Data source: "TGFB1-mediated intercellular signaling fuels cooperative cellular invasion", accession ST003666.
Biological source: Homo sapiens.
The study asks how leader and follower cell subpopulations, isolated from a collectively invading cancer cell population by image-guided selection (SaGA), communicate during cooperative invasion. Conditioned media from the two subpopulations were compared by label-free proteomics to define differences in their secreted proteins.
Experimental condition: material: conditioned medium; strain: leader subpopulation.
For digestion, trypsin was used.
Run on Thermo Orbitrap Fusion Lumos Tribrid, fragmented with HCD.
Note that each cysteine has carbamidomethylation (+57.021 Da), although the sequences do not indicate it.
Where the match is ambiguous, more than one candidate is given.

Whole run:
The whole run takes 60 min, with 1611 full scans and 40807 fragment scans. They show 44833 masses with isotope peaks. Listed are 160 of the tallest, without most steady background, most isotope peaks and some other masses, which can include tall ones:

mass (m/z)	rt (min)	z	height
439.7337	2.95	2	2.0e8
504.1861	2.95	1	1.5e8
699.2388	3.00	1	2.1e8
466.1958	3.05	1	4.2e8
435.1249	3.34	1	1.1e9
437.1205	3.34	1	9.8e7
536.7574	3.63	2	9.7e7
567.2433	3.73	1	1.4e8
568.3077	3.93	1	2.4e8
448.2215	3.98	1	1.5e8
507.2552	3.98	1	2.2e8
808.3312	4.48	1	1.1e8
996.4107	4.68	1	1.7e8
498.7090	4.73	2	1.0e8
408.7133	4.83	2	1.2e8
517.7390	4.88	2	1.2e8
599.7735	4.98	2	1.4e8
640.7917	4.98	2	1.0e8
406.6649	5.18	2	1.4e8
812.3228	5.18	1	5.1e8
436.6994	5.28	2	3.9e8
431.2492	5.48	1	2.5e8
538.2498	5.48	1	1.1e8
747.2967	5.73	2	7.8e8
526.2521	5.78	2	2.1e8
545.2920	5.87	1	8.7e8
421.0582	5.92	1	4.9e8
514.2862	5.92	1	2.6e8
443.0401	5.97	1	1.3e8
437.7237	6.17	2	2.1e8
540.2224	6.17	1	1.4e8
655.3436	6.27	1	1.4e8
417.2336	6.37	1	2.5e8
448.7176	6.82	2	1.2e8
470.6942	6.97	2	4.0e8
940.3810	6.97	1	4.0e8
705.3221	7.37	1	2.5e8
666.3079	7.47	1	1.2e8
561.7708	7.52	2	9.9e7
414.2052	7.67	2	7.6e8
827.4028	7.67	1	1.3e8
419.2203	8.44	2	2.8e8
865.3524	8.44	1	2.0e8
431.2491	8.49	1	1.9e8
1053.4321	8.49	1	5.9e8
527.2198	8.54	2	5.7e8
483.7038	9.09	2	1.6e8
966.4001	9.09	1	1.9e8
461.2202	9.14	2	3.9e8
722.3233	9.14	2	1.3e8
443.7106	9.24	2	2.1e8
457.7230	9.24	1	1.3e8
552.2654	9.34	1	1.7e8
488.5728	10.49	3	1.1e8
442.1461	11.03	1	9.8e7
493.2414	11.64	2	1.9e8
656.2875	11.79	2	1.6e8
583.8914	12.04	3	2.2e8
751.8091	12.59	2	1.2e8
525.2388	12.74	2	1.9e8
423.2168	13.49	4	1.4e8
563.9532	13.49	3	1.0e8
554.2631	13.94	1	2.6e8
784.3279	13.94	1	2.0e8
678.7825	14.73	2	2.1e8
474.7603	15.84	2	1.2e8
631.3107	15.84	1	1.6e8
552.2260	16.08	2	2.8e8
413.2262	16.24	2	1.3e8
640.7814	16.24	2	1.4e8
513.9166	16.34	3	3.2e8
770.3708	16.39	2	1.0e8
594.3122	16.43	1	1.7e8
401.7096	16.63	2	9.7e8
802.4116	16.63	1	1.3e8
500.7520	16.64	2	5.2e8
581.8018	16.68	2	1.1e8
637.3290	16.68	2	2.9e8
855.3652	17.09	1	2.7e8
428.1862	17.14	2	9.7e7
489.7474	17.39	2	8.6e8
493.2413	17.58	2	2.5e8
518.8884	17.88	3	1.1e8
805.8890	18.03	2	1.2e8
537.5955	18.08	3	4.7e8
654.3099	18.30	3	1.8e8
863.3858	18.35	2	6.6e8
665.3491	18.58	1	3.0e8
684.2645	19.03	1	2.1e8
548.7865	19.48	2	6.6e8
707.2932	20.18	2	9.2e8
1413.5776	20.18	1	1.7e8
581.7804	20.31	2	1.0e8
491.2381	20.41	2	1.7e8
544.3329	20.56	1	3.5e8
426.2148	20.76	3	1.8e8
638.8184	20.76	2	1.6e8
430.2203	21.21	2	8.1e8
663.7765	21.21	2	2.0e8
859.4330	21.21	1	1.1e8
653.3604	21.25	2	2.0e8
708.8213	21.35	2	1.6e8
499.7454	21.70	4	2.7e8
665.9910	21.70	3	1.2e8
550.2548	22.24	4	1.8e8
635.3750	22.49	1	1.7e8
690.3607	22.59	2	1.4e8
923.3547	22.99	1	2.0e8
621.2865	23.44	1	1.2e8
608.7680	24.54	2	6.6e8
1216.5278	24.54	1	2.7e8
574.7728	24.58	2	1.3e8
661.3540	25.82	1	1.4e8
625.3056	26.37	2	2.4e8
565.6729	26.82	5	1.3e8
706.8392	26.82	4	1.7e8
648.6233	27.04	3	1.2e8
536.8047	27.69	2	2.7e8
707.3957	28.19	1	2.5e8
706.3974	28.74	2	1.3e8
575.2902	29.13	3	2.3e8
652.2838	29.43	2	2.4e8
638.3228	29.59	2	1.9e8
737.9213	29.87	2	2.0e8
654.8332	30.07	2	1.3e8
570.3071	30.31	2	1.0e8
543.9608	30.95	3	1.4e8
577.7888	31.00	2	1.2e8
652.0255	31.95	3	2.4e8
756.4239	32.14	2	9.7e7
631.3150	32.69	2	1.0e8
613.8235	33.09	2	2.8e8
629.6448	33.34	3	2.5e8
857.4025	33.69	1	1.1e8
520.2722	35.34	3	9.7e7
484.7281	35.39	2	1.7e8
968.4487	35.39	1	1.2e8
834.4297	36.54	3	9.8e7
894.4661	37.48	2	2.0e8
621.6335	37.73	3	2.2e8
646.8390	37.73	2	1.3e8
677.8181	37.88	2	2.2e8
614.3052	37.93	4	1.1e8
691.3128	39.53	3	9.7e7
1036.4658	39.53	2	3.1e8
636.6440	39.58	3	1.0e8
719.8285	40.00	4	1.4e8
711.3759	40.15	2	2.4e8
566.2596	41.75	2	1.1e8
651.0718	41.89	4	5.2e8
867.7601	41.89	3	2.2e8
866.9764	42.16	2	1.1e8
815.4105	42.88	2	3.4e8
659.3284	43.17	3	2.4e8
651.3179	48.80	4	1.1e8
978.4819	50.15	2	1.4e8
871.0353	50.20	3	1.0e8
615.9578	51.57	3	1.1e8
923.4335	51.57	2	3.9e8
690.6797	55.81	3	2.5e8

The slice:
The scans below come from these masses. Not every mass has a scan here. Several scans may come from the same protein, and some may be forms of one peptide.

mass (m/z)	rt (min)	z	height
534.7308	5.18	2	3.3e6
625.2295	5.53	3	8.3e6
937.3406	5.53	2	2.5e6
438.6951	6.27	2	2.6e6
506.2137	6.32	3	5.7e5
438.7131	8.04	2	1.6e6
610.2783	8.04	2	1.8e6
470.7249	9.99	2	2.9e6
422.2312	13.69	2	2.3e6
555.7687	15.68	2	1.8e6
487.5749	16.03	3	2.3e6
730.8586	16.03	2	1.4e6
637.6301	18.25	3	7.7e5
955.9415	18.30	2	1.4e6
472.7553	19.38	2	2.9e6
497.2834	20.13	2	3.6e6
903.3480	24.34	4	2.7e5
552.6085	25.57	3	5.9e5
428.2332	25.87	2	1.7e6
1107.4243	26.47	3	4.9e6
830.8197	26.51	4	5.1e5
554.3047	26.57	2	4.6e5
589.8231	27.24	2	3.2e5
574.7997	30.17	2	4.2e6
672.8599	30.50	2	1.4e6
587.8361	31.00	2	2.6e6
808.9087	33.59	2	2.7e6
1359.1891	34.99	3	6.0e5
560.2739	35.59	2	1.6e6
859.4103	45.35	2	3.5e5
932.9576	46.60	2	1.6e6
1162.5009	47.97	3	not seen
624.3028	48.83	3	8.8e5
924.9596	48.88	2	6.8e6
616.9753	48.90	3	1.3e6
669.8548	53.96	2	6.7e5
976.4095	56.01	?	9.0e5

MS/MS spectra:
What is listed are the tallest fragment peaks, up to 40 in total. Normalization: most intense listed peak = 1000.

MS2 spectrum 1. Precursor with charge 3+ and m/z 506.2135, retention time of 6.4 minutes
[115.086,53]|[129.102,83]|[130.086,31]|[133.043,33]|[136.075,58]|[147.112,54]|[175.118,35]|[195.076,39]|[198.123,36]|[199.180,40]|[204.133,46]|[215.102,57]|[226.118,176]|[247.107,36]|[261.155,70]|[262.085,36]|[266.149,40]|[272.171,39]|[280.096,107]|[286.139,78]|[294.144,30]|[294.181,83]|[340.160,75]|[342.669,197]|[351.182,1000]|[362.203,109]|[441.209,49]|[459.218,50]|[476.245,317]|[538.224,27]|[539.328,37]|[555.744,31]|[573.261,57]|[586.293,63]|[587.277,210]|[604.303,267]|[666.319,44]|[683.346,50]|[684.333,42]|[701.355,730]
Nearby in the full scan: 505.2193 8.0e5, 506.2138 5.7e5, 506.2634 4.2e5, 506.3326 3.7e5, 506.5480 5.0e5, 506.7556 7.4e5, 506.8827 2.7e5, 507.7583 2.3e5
Candidates, best first: {"QYDYDRDDVGDR": 0.40}
Ion assignments: 136.075 (imm(Y)), 175.118 (y1), 555.744 (y9++)

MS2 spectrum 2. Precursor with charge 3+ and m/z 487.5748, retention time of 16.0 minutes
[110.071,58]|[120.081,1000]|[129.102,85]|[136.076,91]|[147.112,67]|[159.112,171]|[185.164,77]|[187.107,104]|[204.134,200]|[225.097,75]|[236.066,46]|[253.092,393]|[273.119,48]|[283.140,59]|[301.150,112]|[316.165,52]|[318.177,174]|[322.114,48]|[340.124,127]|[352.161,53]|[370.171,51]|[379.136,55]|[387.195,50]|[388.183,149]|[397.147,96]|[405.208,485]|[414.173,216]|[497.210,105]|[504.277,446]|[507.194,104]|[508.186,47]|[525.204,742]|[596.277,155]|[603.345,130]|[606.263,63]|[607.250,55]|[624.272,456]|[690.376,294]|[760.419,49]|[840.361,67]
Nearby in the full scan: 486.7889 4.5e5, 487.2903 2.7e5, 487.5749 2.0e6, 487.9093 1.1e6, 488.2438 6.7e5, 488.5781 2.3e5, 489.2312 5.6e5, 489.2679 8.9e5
Candidates, best first: {"DHSGQVFSVVSNGK": 0.99}
Ion assignments: 110.071 (imm(H)), 120.081 (imm(F)), 129.102 (y1-H2O), 147.112 (y1), 187.107 (y2-NH3), 204.134 (y2), 225.097 (a2), 253.092 (b2), 273.119 (internal-SGQ), 301.150 (y3-NH3), 318.177 (y3), 322.114 (b3-H2O), 340.124 (b3), 379.136 (b4-H2O), 387.195 (y4-H2O), 388.183 (y4-NH3), 397.147 (b4), 405.208 (y4), 497.210 (a5), 504.277 (y5), 507.194 (b5-H2O), 525.204 (b5), 596.277 (a6), 603.345 (y6), 606.263 (b6-H2O), 607.250 (b6-NH3), 624.272 (b6), 690.376 (y7), 840.361 (b8-H2O)

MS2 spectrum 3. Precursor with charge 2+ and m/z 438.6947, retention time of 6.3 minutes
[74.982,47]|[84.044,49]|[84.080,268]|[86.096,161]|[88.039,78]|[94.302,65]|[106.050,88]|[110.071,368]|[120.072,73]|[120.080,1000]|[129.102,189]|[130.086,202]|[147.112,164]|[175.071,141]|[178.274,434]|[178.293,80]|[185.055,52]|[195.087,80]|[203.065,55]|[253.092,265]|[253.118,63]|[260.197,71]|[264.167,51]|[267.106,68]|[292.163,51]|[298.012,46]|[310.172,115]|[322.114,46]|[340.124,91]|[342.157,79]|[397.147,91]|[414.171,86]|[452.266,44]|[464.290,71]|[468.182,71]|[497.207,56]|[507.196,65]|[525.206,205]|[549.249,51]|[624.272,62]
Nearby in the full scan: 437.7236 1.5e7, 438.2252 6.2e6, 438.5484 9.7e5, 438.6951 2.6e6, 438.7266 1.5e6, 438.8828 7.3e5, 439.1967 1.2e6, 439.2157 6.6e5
Relative to scan 2, the neutral mass is about 584.33 Da lighter. The peaks in common include that scan's b2, b3, b4, b5 and b6. Shifted by that mass: that scan's y7 to 106.050 (y1 here).
Candidates, best first: {"DHSGQVFS": 0.99}
Ion assignments: 84.044 (imm(Q-NH3)), 88.039 (a1), 106.050 (y1), 110.071 (imm(H)), 120.080 (imm(F)), 253.092 (b2), 253.118 (y2), 322.114 (b3-H2O), 340.124 (b3), 397.147 (b4), 497.207 (a5), 507.196 (b5-H2O), 525.206 (b5), 624.272 (b6)

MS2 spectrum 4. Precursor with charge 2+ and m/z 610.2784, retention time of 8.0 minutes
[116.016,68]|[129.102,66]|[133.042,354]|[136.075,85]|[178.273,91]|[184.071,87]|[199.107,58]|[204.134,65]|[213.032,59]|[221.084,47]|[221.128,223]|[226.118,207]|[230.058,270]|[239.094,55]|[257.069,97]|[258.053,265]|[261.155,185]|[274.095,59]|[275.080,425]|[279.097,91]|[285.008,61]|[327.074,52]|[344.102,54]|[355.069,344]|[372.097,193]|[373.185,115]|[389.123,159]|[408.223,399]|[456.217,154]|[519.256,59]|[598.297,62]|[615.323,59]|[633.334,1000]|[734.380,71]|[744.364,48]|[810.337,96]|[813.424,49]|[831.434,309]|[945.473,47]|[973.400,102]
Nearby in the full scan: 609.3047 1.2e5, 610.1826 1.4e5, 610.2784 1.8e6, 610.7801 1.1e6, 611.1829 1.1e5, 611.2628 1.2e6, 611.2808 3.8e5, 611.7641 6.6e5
Candidates, best first: {"CNNPTPQFGGK": 0.99}
Ion assignments: 129.102 (y1-H2O), 133.042 (a1), 199.107 (internal-PT), 204.134 (y2), 226.118 (internal-PQ), 257.069 (b2-H2O), 258.053 (b2-NH3), 261.155 (y3), 275.080 (b2), 372.097 (b3-NH3), 373.185 (internal-PQF), 389.123 (b3), 408.223 (y4), 519.256 (y5-NH3), 633.334 (y6), 734.380 (y7), 813.424 (y8-H2O), 831.434 (y8), 945.473 (y9)

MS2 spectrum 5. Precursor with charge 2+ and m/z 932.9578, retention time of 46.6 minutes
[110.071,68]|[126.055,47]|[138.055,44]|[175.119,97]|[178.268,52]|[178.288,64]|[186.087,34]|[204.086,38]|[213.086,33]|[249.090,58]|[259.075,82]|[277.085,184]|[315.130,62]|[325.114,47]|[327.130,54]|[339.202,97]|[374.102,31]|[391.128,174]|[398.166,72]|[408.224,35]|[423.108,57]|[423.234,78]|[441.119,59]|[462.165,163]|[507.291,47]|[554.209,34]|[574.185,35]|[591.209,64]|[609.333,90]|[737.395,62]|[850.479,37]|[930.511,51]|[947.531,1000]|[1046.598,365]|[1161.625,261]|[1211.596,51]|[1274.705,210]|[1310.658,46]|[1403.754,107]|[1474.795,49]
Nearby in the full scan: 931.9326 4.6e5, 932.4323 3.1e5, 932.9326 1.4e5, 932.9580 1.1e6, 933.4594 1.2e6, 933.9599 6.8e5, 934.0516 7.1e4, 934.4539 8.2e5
Candidates, best first: {"M[Oxidation]ENAELDVPIQSVFTR": 0.99}
Ion assignments: 175.119 (y1), 186.087 (internal-NA), 213.086 (b2-CH4SO), 249.090 (a2), 259.075 (b2-H2O), 277.085 (b2), 315.130 (internal-ENA), 327.130 (b3-CH4SO), 339.202 (internal-PIQ), 374.102 (b3-NH3), 391.128 (b3), 398.166 (b4-CH4SO), 423.234 (y3), 462.165 (b4), 574.185 (b5-NH3), 591.209 (b5), 609.333 (y5), 737.395 (y6), 850.479 (y7), 930.511 (y8-NH3), 947.531 (y8), 1046.598 (y9), 1161.625 (y10), 1274.705 (y11), 1403.754 (y12), 1474.795 (y13)

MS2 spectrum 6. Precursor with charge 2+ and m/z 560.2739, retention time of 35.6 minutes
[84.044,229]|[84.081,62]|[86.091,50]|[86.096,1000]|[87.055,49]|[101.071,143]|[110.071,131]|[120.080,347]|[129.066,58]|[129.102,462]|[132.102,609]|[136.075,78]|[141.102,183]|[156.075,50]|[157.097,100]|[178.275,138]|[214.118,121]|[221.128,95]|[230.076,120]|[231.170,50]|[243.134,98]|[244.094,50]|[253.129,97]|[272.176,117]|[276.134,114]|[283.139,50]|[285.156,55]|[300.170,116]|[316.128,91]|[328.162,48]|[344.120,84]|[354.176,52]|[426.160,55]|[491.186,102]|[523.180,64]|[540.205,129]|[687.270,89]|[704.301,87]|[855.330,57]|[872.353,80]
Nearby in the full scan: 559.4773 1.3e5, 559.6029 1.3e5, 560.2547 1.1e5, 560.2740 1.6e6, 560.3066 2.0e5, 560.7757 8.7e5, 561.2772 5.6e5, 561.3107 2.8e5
Candidates, best first: {"GGVNDNFQGVL": 0.99}
Ion assignments: 84.044 (imm(Q-NH3)), 86.096 (imm(L/I)), 87.055 (a2), 101.071 (imm(Q)), 120.080 (imm(F)), 129.102 (internal-GV-CO), 132.102 (y1), 157.097 (internal-GV), 214.118 (b3), 230.076 (internal-ND), 231.170 (y2), 276.134 (internal-FQ), 285.156 (internal-QGV), 328.162 (b4), 344.120 (internal-NDN), 426.160 (b5-NH3), 491.186 (internal-NDNF), 540.205 (b6-NH3), 687.270 (b7-NH3), 704.301 (b7), 872.353 (b9-NH3)

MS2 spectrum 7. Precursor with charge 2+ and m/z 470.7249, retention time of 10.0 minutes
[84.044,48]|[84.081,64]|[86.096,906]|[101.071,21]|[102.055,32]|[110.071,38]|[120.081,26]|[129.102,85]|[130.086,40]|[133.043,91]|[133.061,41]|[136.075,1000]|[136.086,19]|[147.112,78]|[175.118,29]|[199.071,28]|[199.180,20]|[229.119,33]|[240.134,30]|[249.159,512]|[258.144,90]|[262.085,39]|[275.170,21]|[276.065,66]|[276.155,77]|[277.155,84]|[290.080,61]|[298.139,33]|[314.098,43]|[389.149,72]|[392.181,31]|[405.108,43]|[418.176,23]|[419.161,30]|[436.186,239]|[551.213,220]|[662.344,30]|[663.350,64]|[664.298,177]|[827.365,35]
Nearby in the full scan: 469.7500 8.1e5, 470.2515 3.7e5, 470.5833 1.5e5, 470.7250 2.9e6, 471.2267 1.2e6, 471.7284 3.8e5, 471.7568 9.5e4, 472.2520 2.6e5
Candidates, best first: {"LYIDCEK": 0.99}
Ion assignments: 84.044 (imm(E-H2O)), 84.081 (imm(K-NH3)), 86.096 (imm(L/I)), 102.055 (imm(E)), 129.102 (y1-H2O), 130.086 (y1-NH3), 133.043 (imm(C(cam))), 136.075 (imm(Y)), 147.112 (y1), 229.119 (internal-ID), 249.159 (a2), 258.144 (y2-H2O), 262.085 (internal-CE-CO), 276.065 (internal-DC), 276.155 (y2), 277.155 (b2), 290.080 (internal-CE), 389.149 (internal-IDC), 392.181 (internal-YID), 405.108 (internal-DCE), 418.176 (y3-H2O), 419.161 (y3-NH3), 436.186 (y3), 551.213 (y4), 664.298 (y5), 827.365 (y6)

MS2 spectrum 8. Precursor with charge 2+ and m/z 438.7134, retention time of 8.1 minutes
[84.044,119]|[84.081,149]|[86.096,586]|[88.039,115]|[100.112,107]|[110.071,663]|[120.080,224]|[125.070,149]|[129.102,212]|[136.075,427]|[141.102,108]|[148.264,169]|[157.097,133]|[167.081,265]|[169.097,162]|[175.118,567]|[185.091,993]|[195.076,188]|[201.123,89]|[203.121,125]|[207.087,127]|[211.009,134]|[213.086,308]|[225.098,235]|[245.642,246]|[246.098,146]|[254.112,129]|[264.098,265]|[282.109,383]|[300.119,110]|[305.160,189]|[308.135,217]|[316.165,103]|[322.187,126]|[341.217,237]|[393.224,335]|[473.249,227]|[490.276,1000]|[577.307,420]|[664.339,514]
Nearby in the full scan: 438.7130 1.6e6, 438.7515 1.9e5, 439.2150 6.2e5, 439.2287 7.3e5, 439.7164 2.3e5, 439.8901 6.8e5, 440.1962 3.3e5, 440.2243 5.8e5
Candidates, best first: {"DPSSPAFR": 0.99}
Ion assignments: 88.039 (a1), 120.080 (imm(F)), 141.102 (internal-PA-CO), 169.097 (internal-PA), 175.118 (y1), 185.091 (a2), 195.076 (b2-H2O), 213.086 (b2), 245.642 (y4++), 282.109 (b3-H2O), 300.119 (b3), 305.160 (y2-NH3), 316.165 (internal-PAF), 322.187 (y2), 393.224 (y3), 473.249 (y4-NH3), 490.276 (y4), 577.307 (y5), 664.339 (y6)

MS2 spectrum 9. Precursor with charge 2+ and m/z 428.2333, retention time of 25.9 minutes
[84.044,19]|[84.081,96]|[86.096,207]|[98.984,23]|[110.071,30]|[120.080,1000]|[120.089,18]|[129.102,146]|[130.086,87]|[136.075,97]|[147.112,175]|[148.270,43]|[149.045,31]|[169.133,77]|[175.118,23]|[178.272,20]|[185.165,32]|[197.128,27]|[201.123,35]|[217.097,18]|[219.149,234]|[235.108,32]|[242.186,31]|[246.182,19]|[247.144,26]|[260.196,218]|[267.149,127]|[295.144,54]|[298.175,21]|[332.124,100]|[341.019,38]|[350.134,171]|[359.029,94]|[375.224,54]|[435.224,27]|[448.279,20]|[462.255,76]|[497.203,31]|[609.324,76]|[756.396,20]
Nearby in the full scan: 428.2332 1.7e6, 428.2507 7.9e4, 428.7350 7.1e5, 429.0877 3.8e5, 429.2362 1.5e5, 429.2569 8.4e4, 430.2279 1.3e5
Candidates, best first: {"VFFSDLK": 0.99}
Ion assignments: 84.081 (imm(K-NH3)), 86.096 (imm(L/I)), 120.080 (imm(F)), 129.102 (y1-H2O), 130.086 (y1-NH3), 147.112 (y1), 217.097 (internal-FS-H2O), 219.149 (a2), 235.108 (internal-FS), 242.186 (y2-H2O), 247.144 (b2), 260.196 (y2), 267.149 (internal-FF-CO), 295.144 (internal-FF), 332.124 (internal-FSD-H2O), 350.134 (internal-FSD), 375.224 (y3), 462.255 (y4), 497.203 (internal-FFSD), 609.324 (y5), 756.396 (y6)

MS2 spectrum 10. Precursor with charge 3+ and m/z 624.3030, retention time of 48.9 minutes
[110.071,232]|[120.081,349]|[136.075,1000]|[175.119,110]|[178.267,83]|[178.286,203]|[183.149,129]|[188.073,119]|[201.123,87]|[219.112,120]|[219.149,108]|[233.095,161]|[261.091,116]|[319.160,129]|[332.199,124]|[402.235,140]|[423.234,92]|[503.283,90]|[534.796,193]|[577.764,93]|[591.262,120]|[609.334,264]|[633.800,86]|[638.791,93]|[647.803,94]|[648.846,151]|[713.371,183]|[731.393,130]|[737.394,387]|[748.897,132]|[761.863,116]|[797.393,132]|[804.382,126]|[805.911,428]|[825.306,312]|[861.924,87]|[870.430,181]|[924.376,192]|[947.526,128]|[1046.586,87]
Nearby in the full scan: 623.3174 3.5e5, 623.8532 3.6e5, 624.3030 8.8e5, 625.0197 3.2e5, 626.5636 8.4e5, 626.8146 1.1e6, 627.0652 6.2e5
Compared with scan 5, the neutral mass is about 5.99 Da heavier. Recurring here: that scan's y1, y3, y5, y6, y8 and y9.
Candidates, best first: {"MENAELDVPIQSVFTR with a sodium ion in place of a proton (+21.982 Da); the site is not settled": 0.90}
Ion assignments: 120.081 (imm(F)), 175.119 (y1), 233.095 (a2), 261.091 (b2), 423.234 (y3), 609.334 (y5), 648.846 (y11++), 713.371 (y12++), 737.394 (y6), 748.897 (y13++), 797.393 (y14-NH3++), 805.911 (y14++), 825.306 (b7), 861.924 (y15-NH3++), 870.430 (y15++), 924.376 (b8), 947.526 (y8), 1046.586 (y9)

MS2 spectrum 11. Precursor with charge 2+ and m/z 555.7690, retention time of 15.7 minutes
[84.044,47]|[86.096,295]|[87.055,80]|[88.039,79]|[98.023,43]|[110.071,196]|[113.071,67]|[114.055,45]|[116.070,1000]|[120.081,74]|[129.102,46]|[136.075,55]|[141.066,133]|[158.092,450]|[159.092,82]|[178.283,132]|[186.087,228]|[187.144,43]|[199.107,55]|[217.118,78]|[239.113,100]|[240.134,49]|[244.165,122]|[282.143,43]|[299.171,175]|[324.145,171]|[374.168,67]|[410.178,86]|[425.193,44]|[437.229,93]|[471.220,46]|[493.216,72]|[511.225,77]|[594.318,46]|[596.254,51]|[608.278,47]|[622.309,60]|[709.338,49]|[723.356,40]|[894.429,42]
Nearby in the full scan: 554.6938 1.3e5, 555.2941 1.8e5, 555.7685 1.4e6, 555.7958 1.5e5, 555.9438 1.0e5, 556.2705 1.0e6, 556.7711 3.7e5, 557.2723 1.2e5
Candidates, best first: {"NALWHTGNTP": 0.99}
Ion assignments: 86.096 (imm(L/I)), 87.055 (a1), 110.071 (imm(H)), 116.070 (y1), 158.092 (a2), 159.092 (imm(W)), 186.087 (b2), 199.107 (y2-H2O), 217.118 (y2), 239.113 (internal-HT), 282.143 (b3-NH3), 299.171 (b3), 324.145 (internal-WH), 374.168 (internal-TGNT), 410.178 (internal-HTGN), 425.193 (internal-WHT), 437.229 (internal-LWH), 471.220 (y5-H2O), 594.318 (a5), 608.278 (y6-H2O), 622.309 (b5), 723.356 (b6)

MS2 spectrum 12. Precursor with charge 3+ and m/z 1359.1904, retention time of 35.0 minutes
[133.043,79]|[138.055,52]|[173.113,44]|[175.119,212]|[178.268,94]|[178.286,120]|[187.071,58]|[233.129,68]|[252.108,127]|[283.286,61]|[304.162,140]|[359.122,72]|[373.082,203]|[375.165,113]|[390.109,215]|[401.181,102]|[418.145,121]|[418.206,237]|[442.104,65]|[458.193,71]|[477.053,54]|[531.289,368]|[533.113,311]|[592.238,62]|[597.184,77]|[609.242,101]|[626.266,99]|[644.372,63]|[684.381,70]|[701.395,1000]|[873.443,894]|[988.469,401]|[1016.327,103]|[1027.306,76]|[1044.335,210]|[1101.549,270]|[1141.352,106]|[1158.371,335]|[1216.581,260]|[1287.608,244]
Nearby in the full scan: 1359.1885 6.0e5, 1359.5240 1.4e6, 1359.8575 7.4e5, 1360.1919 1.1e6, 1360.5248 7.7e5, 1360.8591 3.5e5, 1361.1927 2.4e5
Candidates, best first: {"CDNCPYN[Ammonia-loss]HNPDQADTDNNGEGDACAADIDGDGILNER": 0.20, "CDN[Ammonia-loss]CPYNHNPDQADTDNNGEGDACAADIDGDGILNER": 0.15}
Localization is not certain.
Ion assignments, assuming the first: 133.043 (a1), 175.119 (y1), 187.071 (internal-AD), 252.108 (internal-HN), 304.162 (y2), 359.122 (internal-GEGD), 373.082 (b3-NH3), 390.109 (b3), 401.181 (y3-NH3), 418.206 (y3), 531.289 (y4), 533.113 (b4-NH3), 609.242 (internal-PYN[Ammonia-loss]HN), 644.372 (y5), 701.395 (y6), 873.443 (y8), 988.469 (y9), 1027.306 (b8-NH3), 1044.335 (b8), 1101.549 (y10), 1141.352 (b9-NH3), 1158.371 (b9), 1216.581 (y11), 1287.608 (y12)

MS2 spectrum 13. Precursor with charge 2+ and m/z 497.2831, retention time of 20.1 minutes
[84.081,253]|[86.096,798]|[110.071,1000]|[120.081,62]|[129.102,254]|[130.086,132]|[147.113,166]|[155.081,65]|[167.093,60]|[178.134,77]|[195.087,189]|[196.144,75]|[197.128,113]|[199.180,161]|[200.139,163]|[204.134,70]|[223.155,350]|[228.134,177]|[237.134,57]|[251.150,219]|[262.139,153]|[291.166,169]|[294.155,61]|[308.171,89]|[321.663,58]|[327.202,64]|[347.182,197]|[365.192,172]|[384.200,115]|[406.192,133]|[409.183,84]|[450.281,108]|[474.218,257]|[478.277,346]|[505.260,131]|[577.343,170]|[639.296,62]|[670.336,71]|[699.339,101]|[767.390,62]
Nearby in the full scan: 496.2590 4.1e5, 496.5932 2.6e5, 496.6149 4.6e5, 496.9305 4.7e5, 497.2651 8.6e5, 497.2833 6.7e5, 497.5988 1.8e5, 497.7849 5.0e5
Candidates, best first: {"LIPPVPDDK": 0.99}
Ion assignments: 84.081 (imm(K-NH3)), 86.096 (imm(L/I)), 129.102 (y1-H2O), 130.086 (y1-NH3), 147.113 (y1), 199.180 (a2), 262.139 (y2), 384.200 (y7++), 474.218 (y4), 670.336 (y6), 767.390 (y7)

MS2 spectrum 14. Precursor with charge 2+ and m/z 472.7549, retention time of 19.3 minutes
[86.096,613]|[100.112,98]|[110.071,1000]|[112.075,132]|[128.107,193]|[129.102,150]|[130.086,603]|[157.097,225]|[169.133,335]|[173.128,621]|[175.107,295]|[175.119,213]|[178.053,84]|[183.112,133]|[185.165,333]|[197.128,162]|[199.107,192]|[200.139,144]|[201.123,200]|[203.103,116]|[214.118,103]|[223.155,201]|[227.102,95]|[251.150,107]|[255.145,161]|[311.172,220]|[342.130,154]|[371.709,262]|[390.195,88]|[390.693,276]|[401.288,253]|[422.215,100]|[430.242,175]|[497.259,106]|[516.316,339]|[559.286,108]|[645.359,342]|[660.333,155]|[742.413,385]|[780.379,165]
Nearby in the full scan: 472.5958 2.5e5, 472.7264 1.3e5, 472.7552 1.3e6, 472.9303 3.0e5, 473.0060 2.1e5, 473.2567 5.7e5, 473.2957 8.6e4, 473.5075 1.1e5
Candidates, best first: {"TTPEDILR": 0.99}
Ion assignments: 86.096 (imm(L/I)), 175.107 (a2), 175.119 (y1), 203.103 (b2), 342.130 (internal-PED), 371.709 (y6++), 401.288 (y3), 516.316 (y4), 645.359 (y5), 742.413 (y6)

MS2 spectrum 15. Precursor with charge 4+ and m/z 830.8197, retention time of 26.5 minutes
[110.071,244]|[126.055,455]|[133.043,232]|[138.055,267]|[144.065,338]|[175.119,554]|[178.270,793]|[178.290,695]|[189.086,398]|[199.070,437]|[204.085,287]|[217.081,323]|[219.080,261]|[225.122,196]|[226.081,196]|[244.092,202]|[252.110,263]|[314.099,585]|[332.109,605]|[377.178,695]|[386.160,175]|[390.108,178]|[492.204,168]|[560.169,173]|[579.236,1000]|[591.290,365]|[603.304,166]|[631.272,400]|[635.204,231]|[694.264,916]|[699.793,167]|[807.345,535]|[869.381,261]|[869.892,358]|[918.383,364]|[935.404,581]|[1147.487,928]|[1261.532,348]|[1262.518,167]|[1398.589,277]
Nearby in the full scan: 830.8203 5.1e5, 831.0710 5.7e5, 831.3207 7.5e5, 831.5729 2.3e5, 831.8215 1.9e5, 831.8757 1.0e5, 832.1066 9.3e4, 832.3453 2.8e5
Candidates, best first: {"DTDMDGVGDQCDNCPLEHNPDQLDSDSDR": 0.99}
Ion assignments: 110.071 (imm(H)), 133.043 (imm(C(cam))), 175.119 (y1), 189.086 (a2), 199.070 (b2-H2O), 217.081 (b2), 244.092 (internal-DQ), 252.110 (internal-HN), 314.099 (b3-H2O), 332.109 (b3), 377.178 (y3), 390.108 (internal-CDN), 492.204 (y4), 560.169 (b5-H2O), 579.236 (y5), 591.290 (internal-PLEHN), 631.272 (y11++), 635.204 (b6), 694.264 (y6), 699.793 (y12++), 807.345 (y7), 869.381 (y15++), 918.383 (y8-NH3), 935.404 (y8), 1147.487 (y10), 1261.532 (y11), 1398.589 (y12)

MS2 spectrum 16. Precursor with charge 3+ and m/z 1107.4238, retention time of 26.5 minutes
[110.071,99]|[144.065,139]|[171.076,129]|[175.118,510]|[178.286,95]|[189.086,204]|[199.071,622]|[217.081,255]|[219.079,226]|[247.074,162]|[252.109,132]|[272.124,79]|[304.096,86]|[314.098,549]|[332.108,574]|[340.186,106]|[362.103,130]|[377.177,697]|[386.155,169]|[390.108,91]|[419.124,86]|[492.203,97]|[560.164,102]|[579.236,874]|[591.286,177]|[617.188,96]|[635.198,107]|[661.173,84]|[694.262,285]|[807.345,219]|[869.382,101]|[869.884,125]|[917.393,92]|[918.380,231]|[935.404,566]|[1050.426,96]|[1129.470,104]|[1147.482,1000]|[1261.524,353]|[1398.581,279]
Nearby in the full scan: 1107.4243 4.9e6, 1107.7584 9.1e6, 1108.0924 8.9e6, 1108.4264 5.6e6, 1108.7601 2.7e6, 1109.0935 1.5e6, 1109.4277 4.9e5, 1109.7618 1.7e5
The same neutral mass as scan 15, at another charge and at about the same time. Recurring here: scan 15's y5, y6, y7, y8, y10, y11, y12 and y15++.
Candidates, best first: {"DTDMDGVGDQCDNCPLEHNPDQLDSDSDR": 0.99}
Ion assignments: 110.071 (imm(H)), 175.118 (y1), 189.086 (a2), 199.071 (b2-H2O), 217.081 (b2), 219.079 (internal-DM-CO), 247.074 (internal-DM), 252.109 (internal-HN), 272.124 (internal-DGV), 304.096 (internal-MDG), 314.098 (b3-H2O), 332.108 (b3), 340.186 (internal-PLE), 362.103 (internal-DMD), 377.177 (y3), 390.108 (internal-CDN), 419.124 (internal-DMDG), 492.203 (y4), 560.164 (b5-H2O), 579.236 (y5), 591.286 (internal-PLEHN), 617.188 (b6-H2O), 635.198 (b6), 694.262 (y6), 807.345 (y7), 869.382 (y15++), 869.884 (y15++ isotope), 917.393 (y8-H2O), 918.380 (y8-NH3), 935.404 (y8), 1050.426 (y9), 1129.470 (y10-H2O), 1147.482 (y10), 1261.524 (y11), 1398.581 (y12)

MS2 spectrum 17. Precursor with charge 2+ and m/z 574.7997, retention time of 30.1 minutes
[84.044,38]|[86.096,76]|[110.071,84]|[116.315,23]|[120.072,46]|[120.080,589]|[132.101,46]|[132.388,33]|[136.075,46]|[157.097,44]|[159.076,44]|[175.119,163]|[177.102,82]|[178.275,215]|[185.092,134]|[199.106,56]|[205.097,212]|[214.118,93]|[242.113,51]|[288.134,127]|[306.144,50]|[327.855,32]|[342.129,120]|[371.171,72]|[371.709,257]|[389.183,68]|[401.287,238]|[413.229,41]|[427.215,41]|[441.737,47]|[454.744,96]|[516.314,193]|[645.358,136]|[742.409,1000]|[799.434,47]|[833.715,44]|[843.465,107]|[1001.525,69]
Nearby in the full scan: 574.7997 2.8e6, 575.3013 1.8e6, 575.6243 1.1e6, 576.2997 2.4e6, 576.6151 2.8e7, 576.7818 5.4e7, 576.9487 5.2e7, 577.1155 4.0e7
Relative to scan 14, the neutral mass is about 204.09 Da heavier. The peaks in common include that scan's y1, y3, y4, y5, y6 and y6++.
Candidates, best first: {"FGTTPEDILR": 0.99}
Ion assignments: 84.044 (imm(E-H2O)), 86.096 (imm(L/I)), 120.080 (imm(F)), 159.076 (internal-GT), 175.119 (y1), 177.102 (a2), 199.106 (internal-TP), 205.097 (b2), 288.134 (b3-H2O), 306.144 (b3), 342.129 (internal-PED), 371.709 (y6++), 389.183 (b4-H2O), 401.287 (y3), 413.229 (y7-H2O++), 516.314 (y4), 645.358 (y5), 742.409 (y6), 843.465 (y7), 1001.525 (y9)

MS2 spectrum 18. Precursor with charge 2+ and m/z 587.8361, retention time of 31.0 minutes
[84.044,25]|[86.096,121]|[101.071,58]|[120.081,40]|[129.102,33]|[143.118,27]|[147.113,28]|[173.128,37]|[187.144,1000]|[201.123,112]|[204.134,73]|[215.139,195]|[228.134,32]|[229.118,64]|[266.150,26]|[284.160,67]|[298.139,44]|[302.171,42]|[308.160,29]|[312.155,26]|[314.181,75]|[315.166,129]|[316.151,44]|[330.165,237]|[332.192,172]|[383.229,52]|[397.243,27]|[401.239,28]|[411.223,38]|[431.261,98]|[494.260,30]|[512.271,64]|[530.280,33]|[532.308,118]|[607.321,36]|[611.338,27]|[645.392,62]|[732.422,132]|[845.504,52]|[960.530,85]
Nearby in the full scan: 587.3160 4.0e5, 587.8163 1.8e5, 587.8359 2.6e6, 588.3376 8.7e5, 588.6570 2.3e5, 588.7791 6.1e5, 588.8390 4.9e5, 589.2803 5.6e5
Candidates, best first: {"TLDLSLTVQGK": 0.99}
Ion assignments: 84.044 (imm(Q-NH3)), 86.096 (imm(L/I)), 101.071 (imm(Q)), 129.102 (y1-H2O), 147.113 (y1), 173.128 (internal-LS-CO), 187.144 (a2), 201.123 (internal-LS), 204.134 (y2), 215.139 (b2), 228.134 (internal-VQ), 229.118 (internal-LD), 298.139 (internal-DLS-H2O), 302.171 (a3), 312.155 (b3-H2O), 314.181 (y3-H2O), 315.166 (y3-NH3), 316.151 (internal-DLS), 330.165 (b3), 332.192 (y3), 401.239 (internal-SLTV), 431.261 (y4), 512.271 (b5-H2O), 530.280 (b5), 532.308 (y5), 645.392 (y6), 732.422 (y7), 845.504 (y8), 960.530 (y9)

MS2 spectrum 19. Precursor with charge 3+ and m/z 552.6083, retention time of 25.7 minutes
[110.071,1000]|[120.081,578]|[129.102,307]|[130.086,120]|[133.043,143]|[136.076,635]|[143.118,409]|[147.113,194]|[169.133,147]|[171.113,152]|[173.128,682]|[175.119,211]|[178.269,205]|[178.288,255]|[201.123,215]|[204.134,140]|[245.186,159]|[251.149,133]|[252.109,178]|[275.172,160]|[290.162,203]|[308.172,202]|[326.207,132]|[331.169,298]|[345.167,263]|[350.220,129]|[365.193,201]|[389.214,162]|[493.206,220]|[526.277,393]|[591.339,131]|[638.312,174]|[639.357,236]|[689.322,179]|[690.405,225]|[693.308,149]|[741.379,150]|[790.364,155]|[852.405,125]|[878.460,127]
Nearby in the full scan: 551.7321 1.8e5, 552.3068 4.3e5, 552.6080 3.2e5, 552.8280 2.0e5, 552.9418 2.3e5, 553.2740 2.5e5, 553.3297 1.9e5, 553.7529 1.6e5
Candidates, best first: {"GLHGICMTFLHNAGK": 0.99}
Ion assignments: 110.071 (imm(H)), 120.081 (imm(F)), 129.102 (y1-H2O), 130.086 (y1-NH3), 133.043 (imm(C(cam))), 143.118 (a2), 147.113 (y1), 171.113 (b2), 204.134 (y2), 251.149 (internal-LH), 252.109 (internal-HN), 275.172 (y3), 290.162 (b3-H2O), 308.172 (b3), 365.193 (b4), 389.214 (y4), 526.277 (y5), 638.312 (b6), 639.357 (y6)

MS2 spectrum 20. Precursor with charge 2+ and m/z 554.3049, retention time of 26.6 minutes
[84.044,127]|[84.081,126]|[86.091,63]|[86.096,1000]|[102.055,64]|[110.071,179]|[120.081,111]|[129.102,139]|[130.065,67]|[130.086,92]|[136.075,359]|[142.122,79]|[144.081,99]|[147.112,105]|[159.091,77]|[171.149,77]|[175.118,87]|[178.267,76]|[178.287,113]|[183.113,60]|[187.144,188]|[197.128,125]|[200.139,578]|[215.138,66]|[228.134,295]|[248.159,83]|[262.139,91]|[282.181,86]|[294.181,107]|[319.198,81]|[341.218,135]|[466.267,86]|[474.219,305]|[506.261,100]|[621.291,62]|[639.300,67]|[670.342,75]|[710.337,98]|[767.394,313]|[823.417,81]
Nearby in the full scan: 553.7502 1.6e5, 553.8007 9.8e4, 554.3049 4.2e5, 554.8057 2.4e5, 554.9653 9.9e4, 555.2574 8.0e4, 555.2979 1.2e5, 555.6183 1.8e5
Against scan 13, the neutral mass is about 114.04 Da heavier. Recurring here: scan 13's y1, y2, y4, y6 and y7.
Candidates, best first: {"NLIPPVPDDK": 0.99}
Ion assignments: 84.081 (imm(K-NH3)), 86.096 (imm(L/I)), 129.102 (y1-H2O), 130.086 (y1-NH3), 147.112 (y1), 197.128 (internal-PV), 200.139 (a2), 228.134 (b2), 262.139 (y2), 294.181 (internal-PPV), 341.218 (b3), 474.219 (y4), 506.261 (internal-PPVPD), 621.291 (internal-PPVPDD), 670.342 (y6), 767.394 (y7)

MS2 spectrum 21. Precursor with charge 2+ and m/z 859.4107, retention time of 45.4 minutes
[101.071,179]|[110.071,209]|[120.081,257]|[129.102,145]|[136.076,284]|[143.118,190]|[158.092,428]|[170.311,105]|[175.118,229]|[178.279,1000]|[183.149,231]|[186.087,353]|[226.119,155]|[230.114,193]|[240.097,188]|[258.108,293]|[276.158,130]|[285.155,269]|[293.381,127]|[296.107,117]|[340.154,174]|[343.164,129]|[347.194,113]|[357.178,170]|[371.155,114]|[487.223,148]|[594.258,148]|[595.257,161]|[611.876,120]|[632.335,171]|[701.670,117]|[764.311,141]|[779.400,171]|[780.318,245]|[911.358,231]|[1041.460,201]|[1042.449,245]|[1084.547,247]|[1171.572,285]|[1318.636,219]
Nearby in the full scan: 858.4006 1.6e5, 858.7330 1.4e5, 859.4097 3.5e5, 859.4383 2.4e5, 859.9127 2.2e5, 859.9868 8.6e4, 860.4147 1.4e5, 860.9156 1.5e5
Candidates, best first: {"NAVDFSGTFFINTER": 0.99}
Ion assignments: 120.081 (imm(F)), 158.092 (a2), 175.118 (y1), 186.087 (b2), 285.155 (b3), 632.335 (y5), 779.400 (y6), 1084.547 (y9), 1171.572 (y10), 1318.636 (y11)

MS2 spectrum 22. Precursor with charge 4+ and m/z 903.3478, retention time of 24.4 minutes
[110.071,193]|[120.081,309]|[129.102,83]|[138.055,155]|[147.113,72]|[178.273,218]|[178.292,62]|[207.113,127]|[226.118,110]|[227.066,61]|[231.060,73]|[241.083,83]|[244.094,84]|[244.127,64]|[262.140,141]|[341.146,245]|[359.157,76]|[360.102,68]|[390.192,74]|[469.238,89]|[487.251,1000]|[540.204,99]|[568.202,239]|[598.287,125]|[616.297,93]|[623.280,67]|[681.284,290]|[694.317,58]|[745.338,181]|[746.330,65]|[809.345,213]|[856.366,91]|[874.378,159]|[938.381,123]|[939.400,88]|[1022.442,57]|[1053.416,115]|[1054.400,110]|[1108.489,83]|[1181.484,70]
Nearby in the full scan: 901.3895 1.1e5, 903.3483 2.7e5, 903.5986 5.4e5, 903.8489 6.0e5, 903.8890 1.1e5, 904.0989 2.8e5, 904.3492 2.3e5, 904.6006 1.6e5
Candidates, best first: {"DDEAHLQEDQGEEECFHDCSASFEEEPGADK": 0.99}
Ion assignments: 110.071 (imm(H)), 120.081 (imm(F)), 129.102 (y1-H2O), 147.113 (y1), 226.118 (internal-PGA), 231.060 (b2), 244.094 (internal-DQ), 244.127 (y5++), 262.140 (y2), 341.146 (b6++), 360.102 (b3), 390.192 (y4), 469.238 (y5-H2O), 487.251 (y5), 540.204 (a5), 568.202 (b5), 598.287 (y6-H2O), 616.297 (y6), 681.284 (b6), 745.338 (y7), 809.345 (b7), 856.366 (y8-H2O), 874.378 (y8), 938.381 (b8), 1053.416 (b9), 1108.489 (y10), 1181.484 (b10)

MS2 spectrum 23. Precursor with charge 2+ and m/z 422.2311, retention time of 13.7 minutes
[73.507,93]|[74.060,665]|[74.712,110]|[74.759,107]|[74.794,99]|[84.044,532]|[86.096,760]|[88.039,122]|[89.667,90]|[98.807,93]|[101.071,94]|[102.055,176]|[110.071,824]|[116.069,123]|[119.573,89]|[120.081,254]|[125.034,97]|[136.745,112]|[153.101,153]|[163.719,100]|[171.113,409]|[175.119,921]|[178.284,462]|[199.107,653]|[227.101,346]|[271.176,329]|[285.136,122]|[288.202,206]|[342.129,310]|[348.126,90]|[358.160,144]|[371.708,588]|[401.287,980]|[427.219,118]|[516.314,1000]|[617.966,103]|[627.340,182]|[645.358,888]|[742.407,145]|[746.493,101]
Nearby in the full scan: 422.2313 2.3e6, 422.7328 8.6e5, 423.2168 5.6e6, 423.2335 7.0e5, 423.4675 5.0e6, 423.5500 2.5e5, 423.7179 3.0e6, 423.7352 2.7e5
Against scan 14, this peptide measures about 101.05 Da lighter. Shared peaks include scan 14's y1, y3, y4, y5, y6 and y6++.
Candidates, best first: {"TPEDILR": 0.99}
Ion assignments: 74.060 (a1), 84.044 (imm(E-H2O)), 86.096 (imm(L/I)), 88.039 (imm(D)), 102.055 (imm(E)), 171.113 (a2), 175.119 (y1), 199.107 (b2), 227.101 (internal-PE), 271.176 (y2-NH3), 288.202 (y2), 342.129 (internal-PED), 358.160 (internal-EDI), 371.708 (y6++), 401.287 (y3), 516.314 (y4), 627.340 (y5-H2O), 645.358 (y5), 742.407 (y6)

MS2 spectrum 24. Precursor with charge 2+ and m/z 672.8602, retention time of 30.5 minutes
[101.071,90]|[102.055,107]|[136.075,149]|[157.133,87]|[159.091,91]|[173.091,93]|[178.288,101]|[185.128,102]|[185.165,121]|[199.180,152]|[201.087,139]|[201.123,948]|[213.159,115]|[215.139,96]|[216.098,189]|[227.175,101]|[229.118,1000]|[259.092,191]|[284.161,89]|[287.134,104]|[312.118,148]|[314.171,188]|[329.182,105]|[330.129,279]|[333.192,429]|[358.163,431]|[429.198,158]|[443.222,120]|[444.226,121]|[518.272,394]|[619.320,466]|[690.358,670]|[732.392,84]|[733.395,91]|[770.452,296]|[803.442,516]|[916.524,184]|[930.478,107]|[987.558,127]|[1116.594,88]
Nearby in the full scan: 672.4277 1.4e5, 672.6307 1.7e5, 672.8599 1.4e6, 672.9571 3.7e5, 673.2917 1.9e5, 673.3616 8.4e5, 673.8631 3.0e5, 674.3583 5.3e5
Candidates, best first: {"VEEALLATGQWK": 0.99}
Ion assignments: 101.071 (imm(Q)), 102.055 (imm(E)), 157.133 (internal-AL-CO), 159.091 (imm(W)), 173.091 (internal-AT), 185.128 (internal-AL), 199.180 (internal-LL-CO), 201.087 (internal-EA), 201.123 (a2), 227.175 (internal-LL), 229.118 (b2), 259.092 (internal-EE), 287.134 (internal-TGQ), 312.118 (internal-EEA-H2O), 314.171 (internal-EAL), 330.129 (internal-EEA), 333.192 (y2), 358.163 (b3), 429.198 (b4), 444.226 (y3-NH3), 518.272 (y4), 619.320 (y5), 690.358 (y6), 803.442 (y7), 916.524 (y8), 987.558 (y9), 1116.594 (y10)

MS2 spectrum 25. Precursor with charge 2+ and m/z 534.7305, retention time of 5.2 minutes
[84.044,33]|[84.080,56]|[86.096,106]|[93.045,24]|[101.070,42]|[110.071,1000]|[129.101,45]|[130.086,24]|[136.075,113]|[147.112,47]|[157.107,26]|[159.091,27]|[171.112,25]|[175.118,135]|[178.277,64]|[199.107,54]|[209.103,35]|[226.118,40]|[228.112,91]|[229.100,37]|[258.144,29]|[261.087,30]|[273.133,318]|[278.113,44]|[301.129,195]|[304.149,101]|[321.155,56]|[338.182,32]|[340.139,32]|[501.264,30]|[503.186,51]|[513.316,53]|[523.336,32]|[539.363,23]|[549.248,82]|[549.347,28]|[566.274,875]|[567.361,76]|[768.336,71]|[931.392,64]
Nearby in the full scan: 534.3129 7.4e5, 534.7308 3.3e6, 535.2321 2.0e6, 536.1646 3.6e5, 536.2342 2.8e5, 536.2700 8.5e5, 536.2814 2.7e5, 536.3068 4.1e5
Candidates, best first: {"HYSDPMYR": 0.98}
Ion assignments: 110.071 (imm(H)), 136.075 (imm(Y)), 157.107 (y1-H2O), 175.118 (y1), 229.100 (internal-PM), 273.133 (a2), 301.129 (b2), 321.155 (y2-NH3), 338.182 (y2), 503.186 (b4), 549.248 (y4-NH3), 566.274 (y4), 768.336 (y6), 931.392 (y7)

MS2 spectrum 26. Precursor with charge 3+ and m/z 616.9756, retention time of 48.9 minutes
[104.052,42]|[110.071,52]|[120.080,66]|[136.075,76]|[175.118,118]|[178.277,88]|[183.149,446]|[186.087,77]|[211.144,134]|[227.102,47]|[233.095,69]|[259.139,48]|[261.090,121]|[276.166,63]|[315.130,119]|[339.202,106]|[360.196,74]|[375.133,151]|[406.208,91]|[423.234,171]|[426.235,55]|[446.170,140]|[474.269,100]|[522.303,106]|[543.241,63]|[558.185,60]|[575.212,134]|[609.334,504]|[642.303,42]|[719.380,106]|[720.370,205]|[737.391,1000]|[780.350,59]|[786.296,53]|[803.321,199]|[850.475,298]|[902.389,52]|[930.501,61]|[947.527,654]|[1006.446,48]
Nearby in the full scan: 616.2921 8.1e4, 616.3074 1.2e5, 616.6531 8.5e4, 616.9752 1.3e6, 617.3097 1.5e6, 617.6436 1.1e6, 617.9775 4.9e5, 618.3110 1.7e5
Relative to scan 5, the neutral mass is about 16.00 Da lighter. The peaks in common include that scan's y1, y3, y5, y6, y7 and y8. Shifted by that mass: scan 5's b2 to 261.090, b3 to 375.133, b4 to 446.170, b5 to 575.212.
Candidates, best first: {"MENAELDVPIQSVFTR": 0.99}
Ion assignments: 104.052 (imm(M)), 120.080 (imm(F)), 175.118 (y1), 183.149 (internal-PI-CO), 186.087 (internal-NA), 211.144 (internal-PI), 233.095 (a2), 259.139 (y2-NH3), 261.090 (b2), 276.166 (y2), 315.130 (internal-ENA), 339.202 (internal-PIQ), 360.196 (y6-H2O++), 375.133 (b3), 406.208 (y3-NH3), 423.234 (y3), 426.235 (internal-PIQS), 446.170 (b4), 474.269 (y8++), 522.303 (y4), 558.185 (b5-NH3), 575.212 (b5), 609.334 (y5), 719.380 (y6-H2O), 720.370 (y6-NH3), 737.391 (y6), 786.296 (b7-NH3), 803.321 (b7), 850.475 (y7), 902.389 (b8), 930.501 (y8-NH3), 947.527 (y8)

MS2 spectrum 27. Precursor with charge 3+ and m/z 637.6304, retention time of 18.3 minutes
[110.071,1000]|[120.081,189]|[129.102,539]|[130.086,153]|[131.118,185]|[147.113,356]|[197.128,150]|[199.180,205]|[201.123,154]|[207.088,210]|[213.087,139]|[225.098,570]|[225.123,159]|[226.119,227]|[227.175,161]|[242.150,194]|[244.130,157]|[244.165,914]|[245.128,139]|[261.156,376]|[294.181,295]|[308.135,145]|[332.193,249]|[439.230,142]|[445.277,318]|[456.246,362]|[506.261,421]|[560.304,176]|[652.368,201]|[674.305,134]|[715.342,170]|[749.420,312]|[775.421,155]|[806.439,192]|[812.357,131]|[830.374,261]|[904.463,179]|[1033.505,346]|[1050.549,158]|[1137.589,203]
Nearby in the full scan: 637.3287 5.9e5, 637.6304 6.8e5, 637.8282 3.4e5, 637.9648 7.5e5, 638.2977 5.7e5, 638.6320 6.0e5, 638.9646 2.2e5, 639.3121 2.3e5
Candidates, best first: {"VTDTQEAECAGPPVPDPK": 0.90}
Ion assignments: 129.102 (y1-H2O), 130.086 (y1-NH3), 147.113 (y1), 201.123 (b2), 226.119 (internal-AGP), 244.165 (y2), 294.181 (internal-PPV), 456.246 (y4), 506.261 (internal-PPVPD), 652.368 (y6), 674.305 (b6), 749.420 (y7), 806.439 (y8)

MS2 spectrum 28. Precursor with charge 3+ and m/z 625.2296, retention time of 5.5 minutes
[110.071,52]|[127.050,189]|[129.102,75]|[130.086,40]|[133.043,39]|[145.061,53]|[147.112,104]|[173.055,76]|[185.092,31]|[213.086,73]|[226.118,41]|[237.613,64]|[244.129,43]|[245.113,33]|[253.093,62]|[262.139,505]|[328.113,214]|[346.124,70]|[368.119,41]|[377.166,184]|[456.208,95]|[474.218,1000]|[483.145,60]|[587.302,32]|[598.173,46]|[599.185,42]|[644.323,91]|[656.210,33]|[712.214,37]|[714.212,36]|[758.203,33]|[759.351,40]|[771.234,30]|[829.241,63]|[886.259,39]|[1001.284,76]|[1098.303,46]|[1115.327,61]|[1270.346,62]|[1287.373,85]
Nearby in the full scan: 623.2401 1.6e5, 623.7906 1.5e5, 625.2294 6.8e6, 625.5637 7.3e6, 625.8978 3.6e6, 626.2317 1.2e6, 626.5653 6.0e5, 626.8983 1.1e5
Candidates, best first: {"GDACDHDDDNDGIPDDK": 0.99}
Ion assignments: 110.071 (imm(H)), 129.102 (y1-H2O), 130.086 (y1-NH3), 133.043 (imm(C(cam))), 145.061 (a2), 147.112 (y1), 173.055 (b2), 185.092 (internal-PD-CO), 213.086 (internal-PD), 237.613 (y4++), 244.129 (y2-H2O), 245.113 (y2-NH3), 253.093 (internal-DH), 262.139 (y2), 328.113 (internal-PDD), 368.119 (internal-DHD), 377.166 (y3), 456.208 (y4-H2O), 474.218 (y4), 483.145 (internal-DHDD), 587.302 (y5), 644.323 (y6), 656.210 (b6), 759.351 (y7), 771.234 (b7), 886.259 (b8), 1001.284 (b9), 1098.303 (b10-NH3), 1115.327 (b10), 1270.346 (b12-NH3), 1287.373 (b12)

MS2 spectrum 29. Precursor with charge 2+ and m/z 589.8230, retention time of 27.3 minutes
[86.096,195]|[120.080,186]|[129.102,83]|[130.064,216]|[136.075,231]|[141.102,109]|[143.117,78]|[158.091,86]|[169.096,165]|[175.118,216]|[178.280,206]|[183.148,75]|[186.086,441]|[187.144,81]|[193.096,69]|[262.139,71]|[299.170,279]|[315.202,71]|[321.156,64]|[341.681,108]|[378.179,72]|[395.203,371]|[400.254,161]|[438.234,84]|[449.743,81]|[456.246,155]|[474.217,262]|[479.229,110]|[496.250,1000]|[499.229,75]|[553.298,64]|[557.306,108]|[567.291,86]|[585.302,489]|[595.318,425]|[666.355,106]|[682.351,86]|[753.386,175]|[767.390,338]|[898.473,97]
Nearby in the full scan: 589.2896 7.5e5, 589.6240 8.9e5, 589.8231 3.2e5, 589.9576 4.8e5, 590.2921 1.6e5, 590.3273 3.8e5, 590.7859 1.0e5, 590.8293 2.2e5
Relative to scan 20, the neutral mass is about 71.04 Da heavier. Recurring here: that scan's y2, y4 and y7. Shifted by that mass: scan 20's b2 to 299.170 (b3 here).
Candidates, best first: {"ANLIPPVPDDK": 0.99}
Ion assignments: 86.096 (imm(L/I)), 129.102 (y1-H2O), 158.091 (a2), 186.086 (b2), 262.139 (y2), 299.170 (b3), 474.217 (y4), 767.390 (y7)

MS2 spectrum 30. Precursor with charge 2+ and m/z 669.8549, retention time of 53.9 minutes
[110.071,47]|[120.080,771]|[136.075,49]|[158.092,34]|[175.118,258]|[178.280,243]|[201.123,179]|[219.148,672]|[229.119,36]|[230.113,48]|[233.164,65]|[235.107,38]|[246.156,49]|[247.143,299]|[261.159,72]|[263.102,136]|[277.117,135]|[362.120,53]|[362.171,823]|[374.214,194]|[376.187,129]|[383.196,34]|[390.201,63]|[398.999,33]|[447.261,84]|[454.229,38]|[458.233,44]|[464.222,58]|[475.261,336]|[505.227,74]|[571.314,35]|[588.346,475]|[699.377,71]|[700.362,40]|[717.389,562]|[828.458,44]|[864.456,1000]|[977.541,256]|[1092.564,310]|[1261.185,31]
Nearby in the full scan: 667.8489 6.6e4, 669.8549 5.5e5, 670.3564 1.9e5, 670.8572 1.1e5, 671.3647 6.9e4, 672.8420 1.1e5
Candidates, best first: {"VFDIFELTGAAR": 0.99}
Ion assignments: 120.080 (imm(F)), 158.092 (y1-NH3), 175.118 (y1), 201.123 (internal-DI-CO), 219.148 (a2), 229.119 (internal-DI), 230.113 (internal-TGA), 233.164 (internal-IF-CO), 235.107 (internal-FD-CO), 246.156 (y2), 247.143 (b2), 261.159 (internal-IF), 263.102 (internal-FD), 277.117 (internal-FE), 362.171 (b3), 374.214 (y4), 376.187 (internal-FDI), 390.201 (internal-IFE), 458.233 (y5-NH3), 505.227 (internal-DIFE), 571.314 (y6-NH3), 588.346 (y6), 699.377 (y7-H2O), 700.362 (y7-NH3), 717.389 (y7), 864.456 (b7), 977.541 (y9), 1092.564 (y10)

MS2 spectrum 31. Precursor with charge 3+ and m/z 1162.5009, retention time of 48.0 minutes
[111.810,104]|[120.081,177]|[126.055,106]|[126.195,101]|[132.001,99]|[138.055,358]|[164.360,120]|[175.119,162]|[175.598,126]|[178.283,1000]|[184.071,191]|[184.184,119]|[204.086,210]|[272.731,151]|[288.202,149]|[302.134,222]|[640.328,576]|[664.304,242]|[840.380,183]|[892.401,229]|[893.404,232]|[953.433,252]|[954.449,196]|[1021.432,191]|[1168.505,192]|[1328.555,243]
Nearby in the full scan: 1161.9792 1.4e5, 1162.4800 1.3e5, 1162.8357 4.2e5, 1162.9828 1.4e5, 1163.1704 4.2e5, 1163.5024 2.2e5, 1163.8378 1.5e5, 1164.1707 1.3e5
Candidates, best first: {"TAEIQHCLVNAGDVGCGVFECFENNSCEIR": 0.90}
Ion assignments: 120.081 (imm(F)), 175.119 (y1), 288.202 (y2), 302.134 (b3), 664.304 (y5), 840.380 (b7), 892.401 (y7), 893.404 (y7 isotope), 953.433 (b8), 1021.432 (y8), 1168.505 (y9), 1328.555 (y10)

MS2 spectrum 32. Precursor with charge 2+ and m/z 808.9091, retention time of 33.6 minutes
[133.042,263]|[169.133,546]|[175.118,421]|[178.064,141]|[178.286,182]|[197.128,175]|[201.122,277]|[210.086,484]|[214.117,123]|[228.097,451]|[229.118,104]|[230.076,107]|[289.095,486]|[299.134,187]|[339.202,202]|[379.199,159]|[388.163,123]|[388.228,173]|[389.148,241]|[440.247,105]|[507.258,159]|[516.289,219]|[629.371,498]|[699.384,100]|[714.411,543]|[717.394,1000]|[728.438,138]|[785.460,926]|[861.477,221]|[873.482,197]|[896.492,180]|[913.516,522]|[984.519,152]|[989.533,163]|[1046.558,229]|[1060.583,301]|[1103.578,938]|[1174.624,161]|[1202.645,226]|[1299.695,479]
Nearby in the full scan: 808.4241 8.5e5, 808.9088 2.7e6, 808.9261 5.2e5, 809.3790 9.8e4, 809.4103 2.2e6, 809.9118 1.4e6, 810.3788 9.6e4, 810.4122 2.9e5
Relative to scan 6, this peptide measures about 497.27 Da heavier. The peaks in common include that scan's b3. Moved by the same mass: scan 6's y1 to 629.371 (y5 here), y2 to 728.438 (y6 here).
Candidates, best first: {"GGVNDNFQGVLQNVR": 0.99}
Ion assignments: 175.118 (y1), 214.117 (b3), 388.228 (y3), 516.289 (y4), 629.371 (y5), 728.438 (y6), 785.460 (y7), 896.492 (y8-NH3), 913.516 (y8), 1060.583 (y9), 1174.624 (y10)
Probable co-eluting peptide: GSTAPVGGGAFPTIVER, charge 2, m/z 808.42; its peaks: 714.411 (y6), 861.477 (y7), 989.533 (y9), 1046.558 (y10), 1103.578 (y11), 1202.645 (y12), 1299.695 (y13)

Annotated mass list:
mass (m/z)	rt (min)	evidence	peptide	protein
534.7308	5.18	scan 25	HYSDPMYR	THBS1
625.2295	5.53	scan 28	GDACDHDDDNDGIPDDK	THBS1
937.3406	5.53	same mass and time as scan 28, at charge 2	GDACDHDDDNDGIPDDK	THBS1
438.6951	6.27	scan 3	DHSGQVFS	THBS1
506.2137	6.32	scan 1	QYDYDRDDVGDR (only a guess)	THBS1, if the peptide is right
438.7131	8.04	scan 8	DPSSPAFR	THBS1
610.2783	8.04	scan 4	CNNPTPQFGGK	THBS1
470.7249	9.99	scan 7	LYIDCEK	THBS1
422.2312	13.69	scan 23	TPEDILR	THBS1 (or a close relative)
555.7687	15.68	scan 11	NALWHTGNTP	THBS1 (or a close relative)
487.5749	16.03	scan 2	DHSGQVFSVVSNGK	THBS1
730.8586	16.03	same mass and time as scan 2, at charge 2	DHSGQVFSVVSNGK	THBS1
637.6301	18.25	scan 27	VTDTQEAECAGPPVPDPK	TTC1
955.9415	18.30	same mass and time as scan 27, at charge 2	VTDTQEAECAGPPVPDPK	TTC1
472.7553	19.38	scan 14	TTPEDILR	THBS1
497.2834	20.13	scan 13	LIPPVPDDK	THBS1
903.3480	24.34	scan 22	DDEAHLQEDQGEEECFHDCSASFEEEPGADK	TTC1
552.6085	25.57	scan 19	GLHGICMTFLHNAGK	STC2
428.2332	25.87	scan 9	VFFSDLK	THBS1
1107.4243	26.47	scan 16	DTDMDGVGDQCDNCPLEHNPDQLDSDSDR	THBS1
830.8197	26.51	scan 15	DTDMDGVGDQCDNCPLEHNPDQLDSDSDR	THBS1
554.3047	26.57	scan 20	NLIPPVPDDK	THBS1
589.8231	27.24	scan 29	ANLIPPVPDDK	THBS1
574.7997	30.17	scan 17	FGTTPEDILR	THBS1
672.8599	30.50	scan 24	VEEALLATGQWK	THBS1
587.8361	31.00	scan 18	TLDLSLTVQGK	THBS1
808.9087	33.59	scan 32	GGVNDNFQGVLQNVR	THBS1
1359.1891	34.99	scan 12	CDNCPYN[Ammonia-loss]HNPDQADTDNNGEGDACAADIDGDGILNER (only a guess)	THBS1, if the peptide is right
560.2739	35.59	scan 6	GGVNDNFQGVL	THBS1
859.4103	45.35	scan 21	NAVDFSGTFFINTER	THBS1
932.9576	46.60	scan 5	M[Oxidation]ENAELDVPIQSVFTR	THBS1
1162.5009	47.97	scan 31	TAEIQHCLVNAGDVGCGVFECFENNSCEIR	STC2
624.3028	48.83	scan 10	MENAELDVPIQSVFTR and a sodium ion in place of a proton (+21.982 Da), position not fixed by the fragments	THBS1
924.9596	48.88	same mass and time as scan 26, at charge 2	MENAELDVPIQSVFTR	THBS1
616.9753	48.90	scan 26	MENAELDVPIQSVFTR	THBS1
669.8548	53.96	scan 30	VFDIFELTGAAR	THBS1
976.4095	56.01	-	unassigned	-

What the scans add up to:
- Scans 2, 3, 4, 5, 6, 7, 8, 9, 10, 11, 13, 14, 15, 16, 17, 18, 20, 21, 23, 24, 25, 26, 28, 29, 30 and 32: 23 peptides of Thrombospondin-1 (THBS1, P07996). These scans cover residues 30-41, 53-60, 64-74, 111-124, 127-137, 143-154, 167-189, 202-216, 219-228, 519-529, 668-675, 823-851, 891-907, 1004-1018, 1078-1087 and 1158-1164 of its 1170 residues. 2 of the peptides could also come from a close relative. Scans 1 and 12 may belong here too.
- Scans 19 and 31: 2 peptides of Stanniocalcin-2 (STC2, O76061). These scans cover residues 50-94 of its 302 residues.
- Scans 22 and 27: 2 peptides of Tetratricopeptide repeat protein 1 (TTC1, Q99614). These scans cover residues 20-37 and 48-78 of its 292 residues.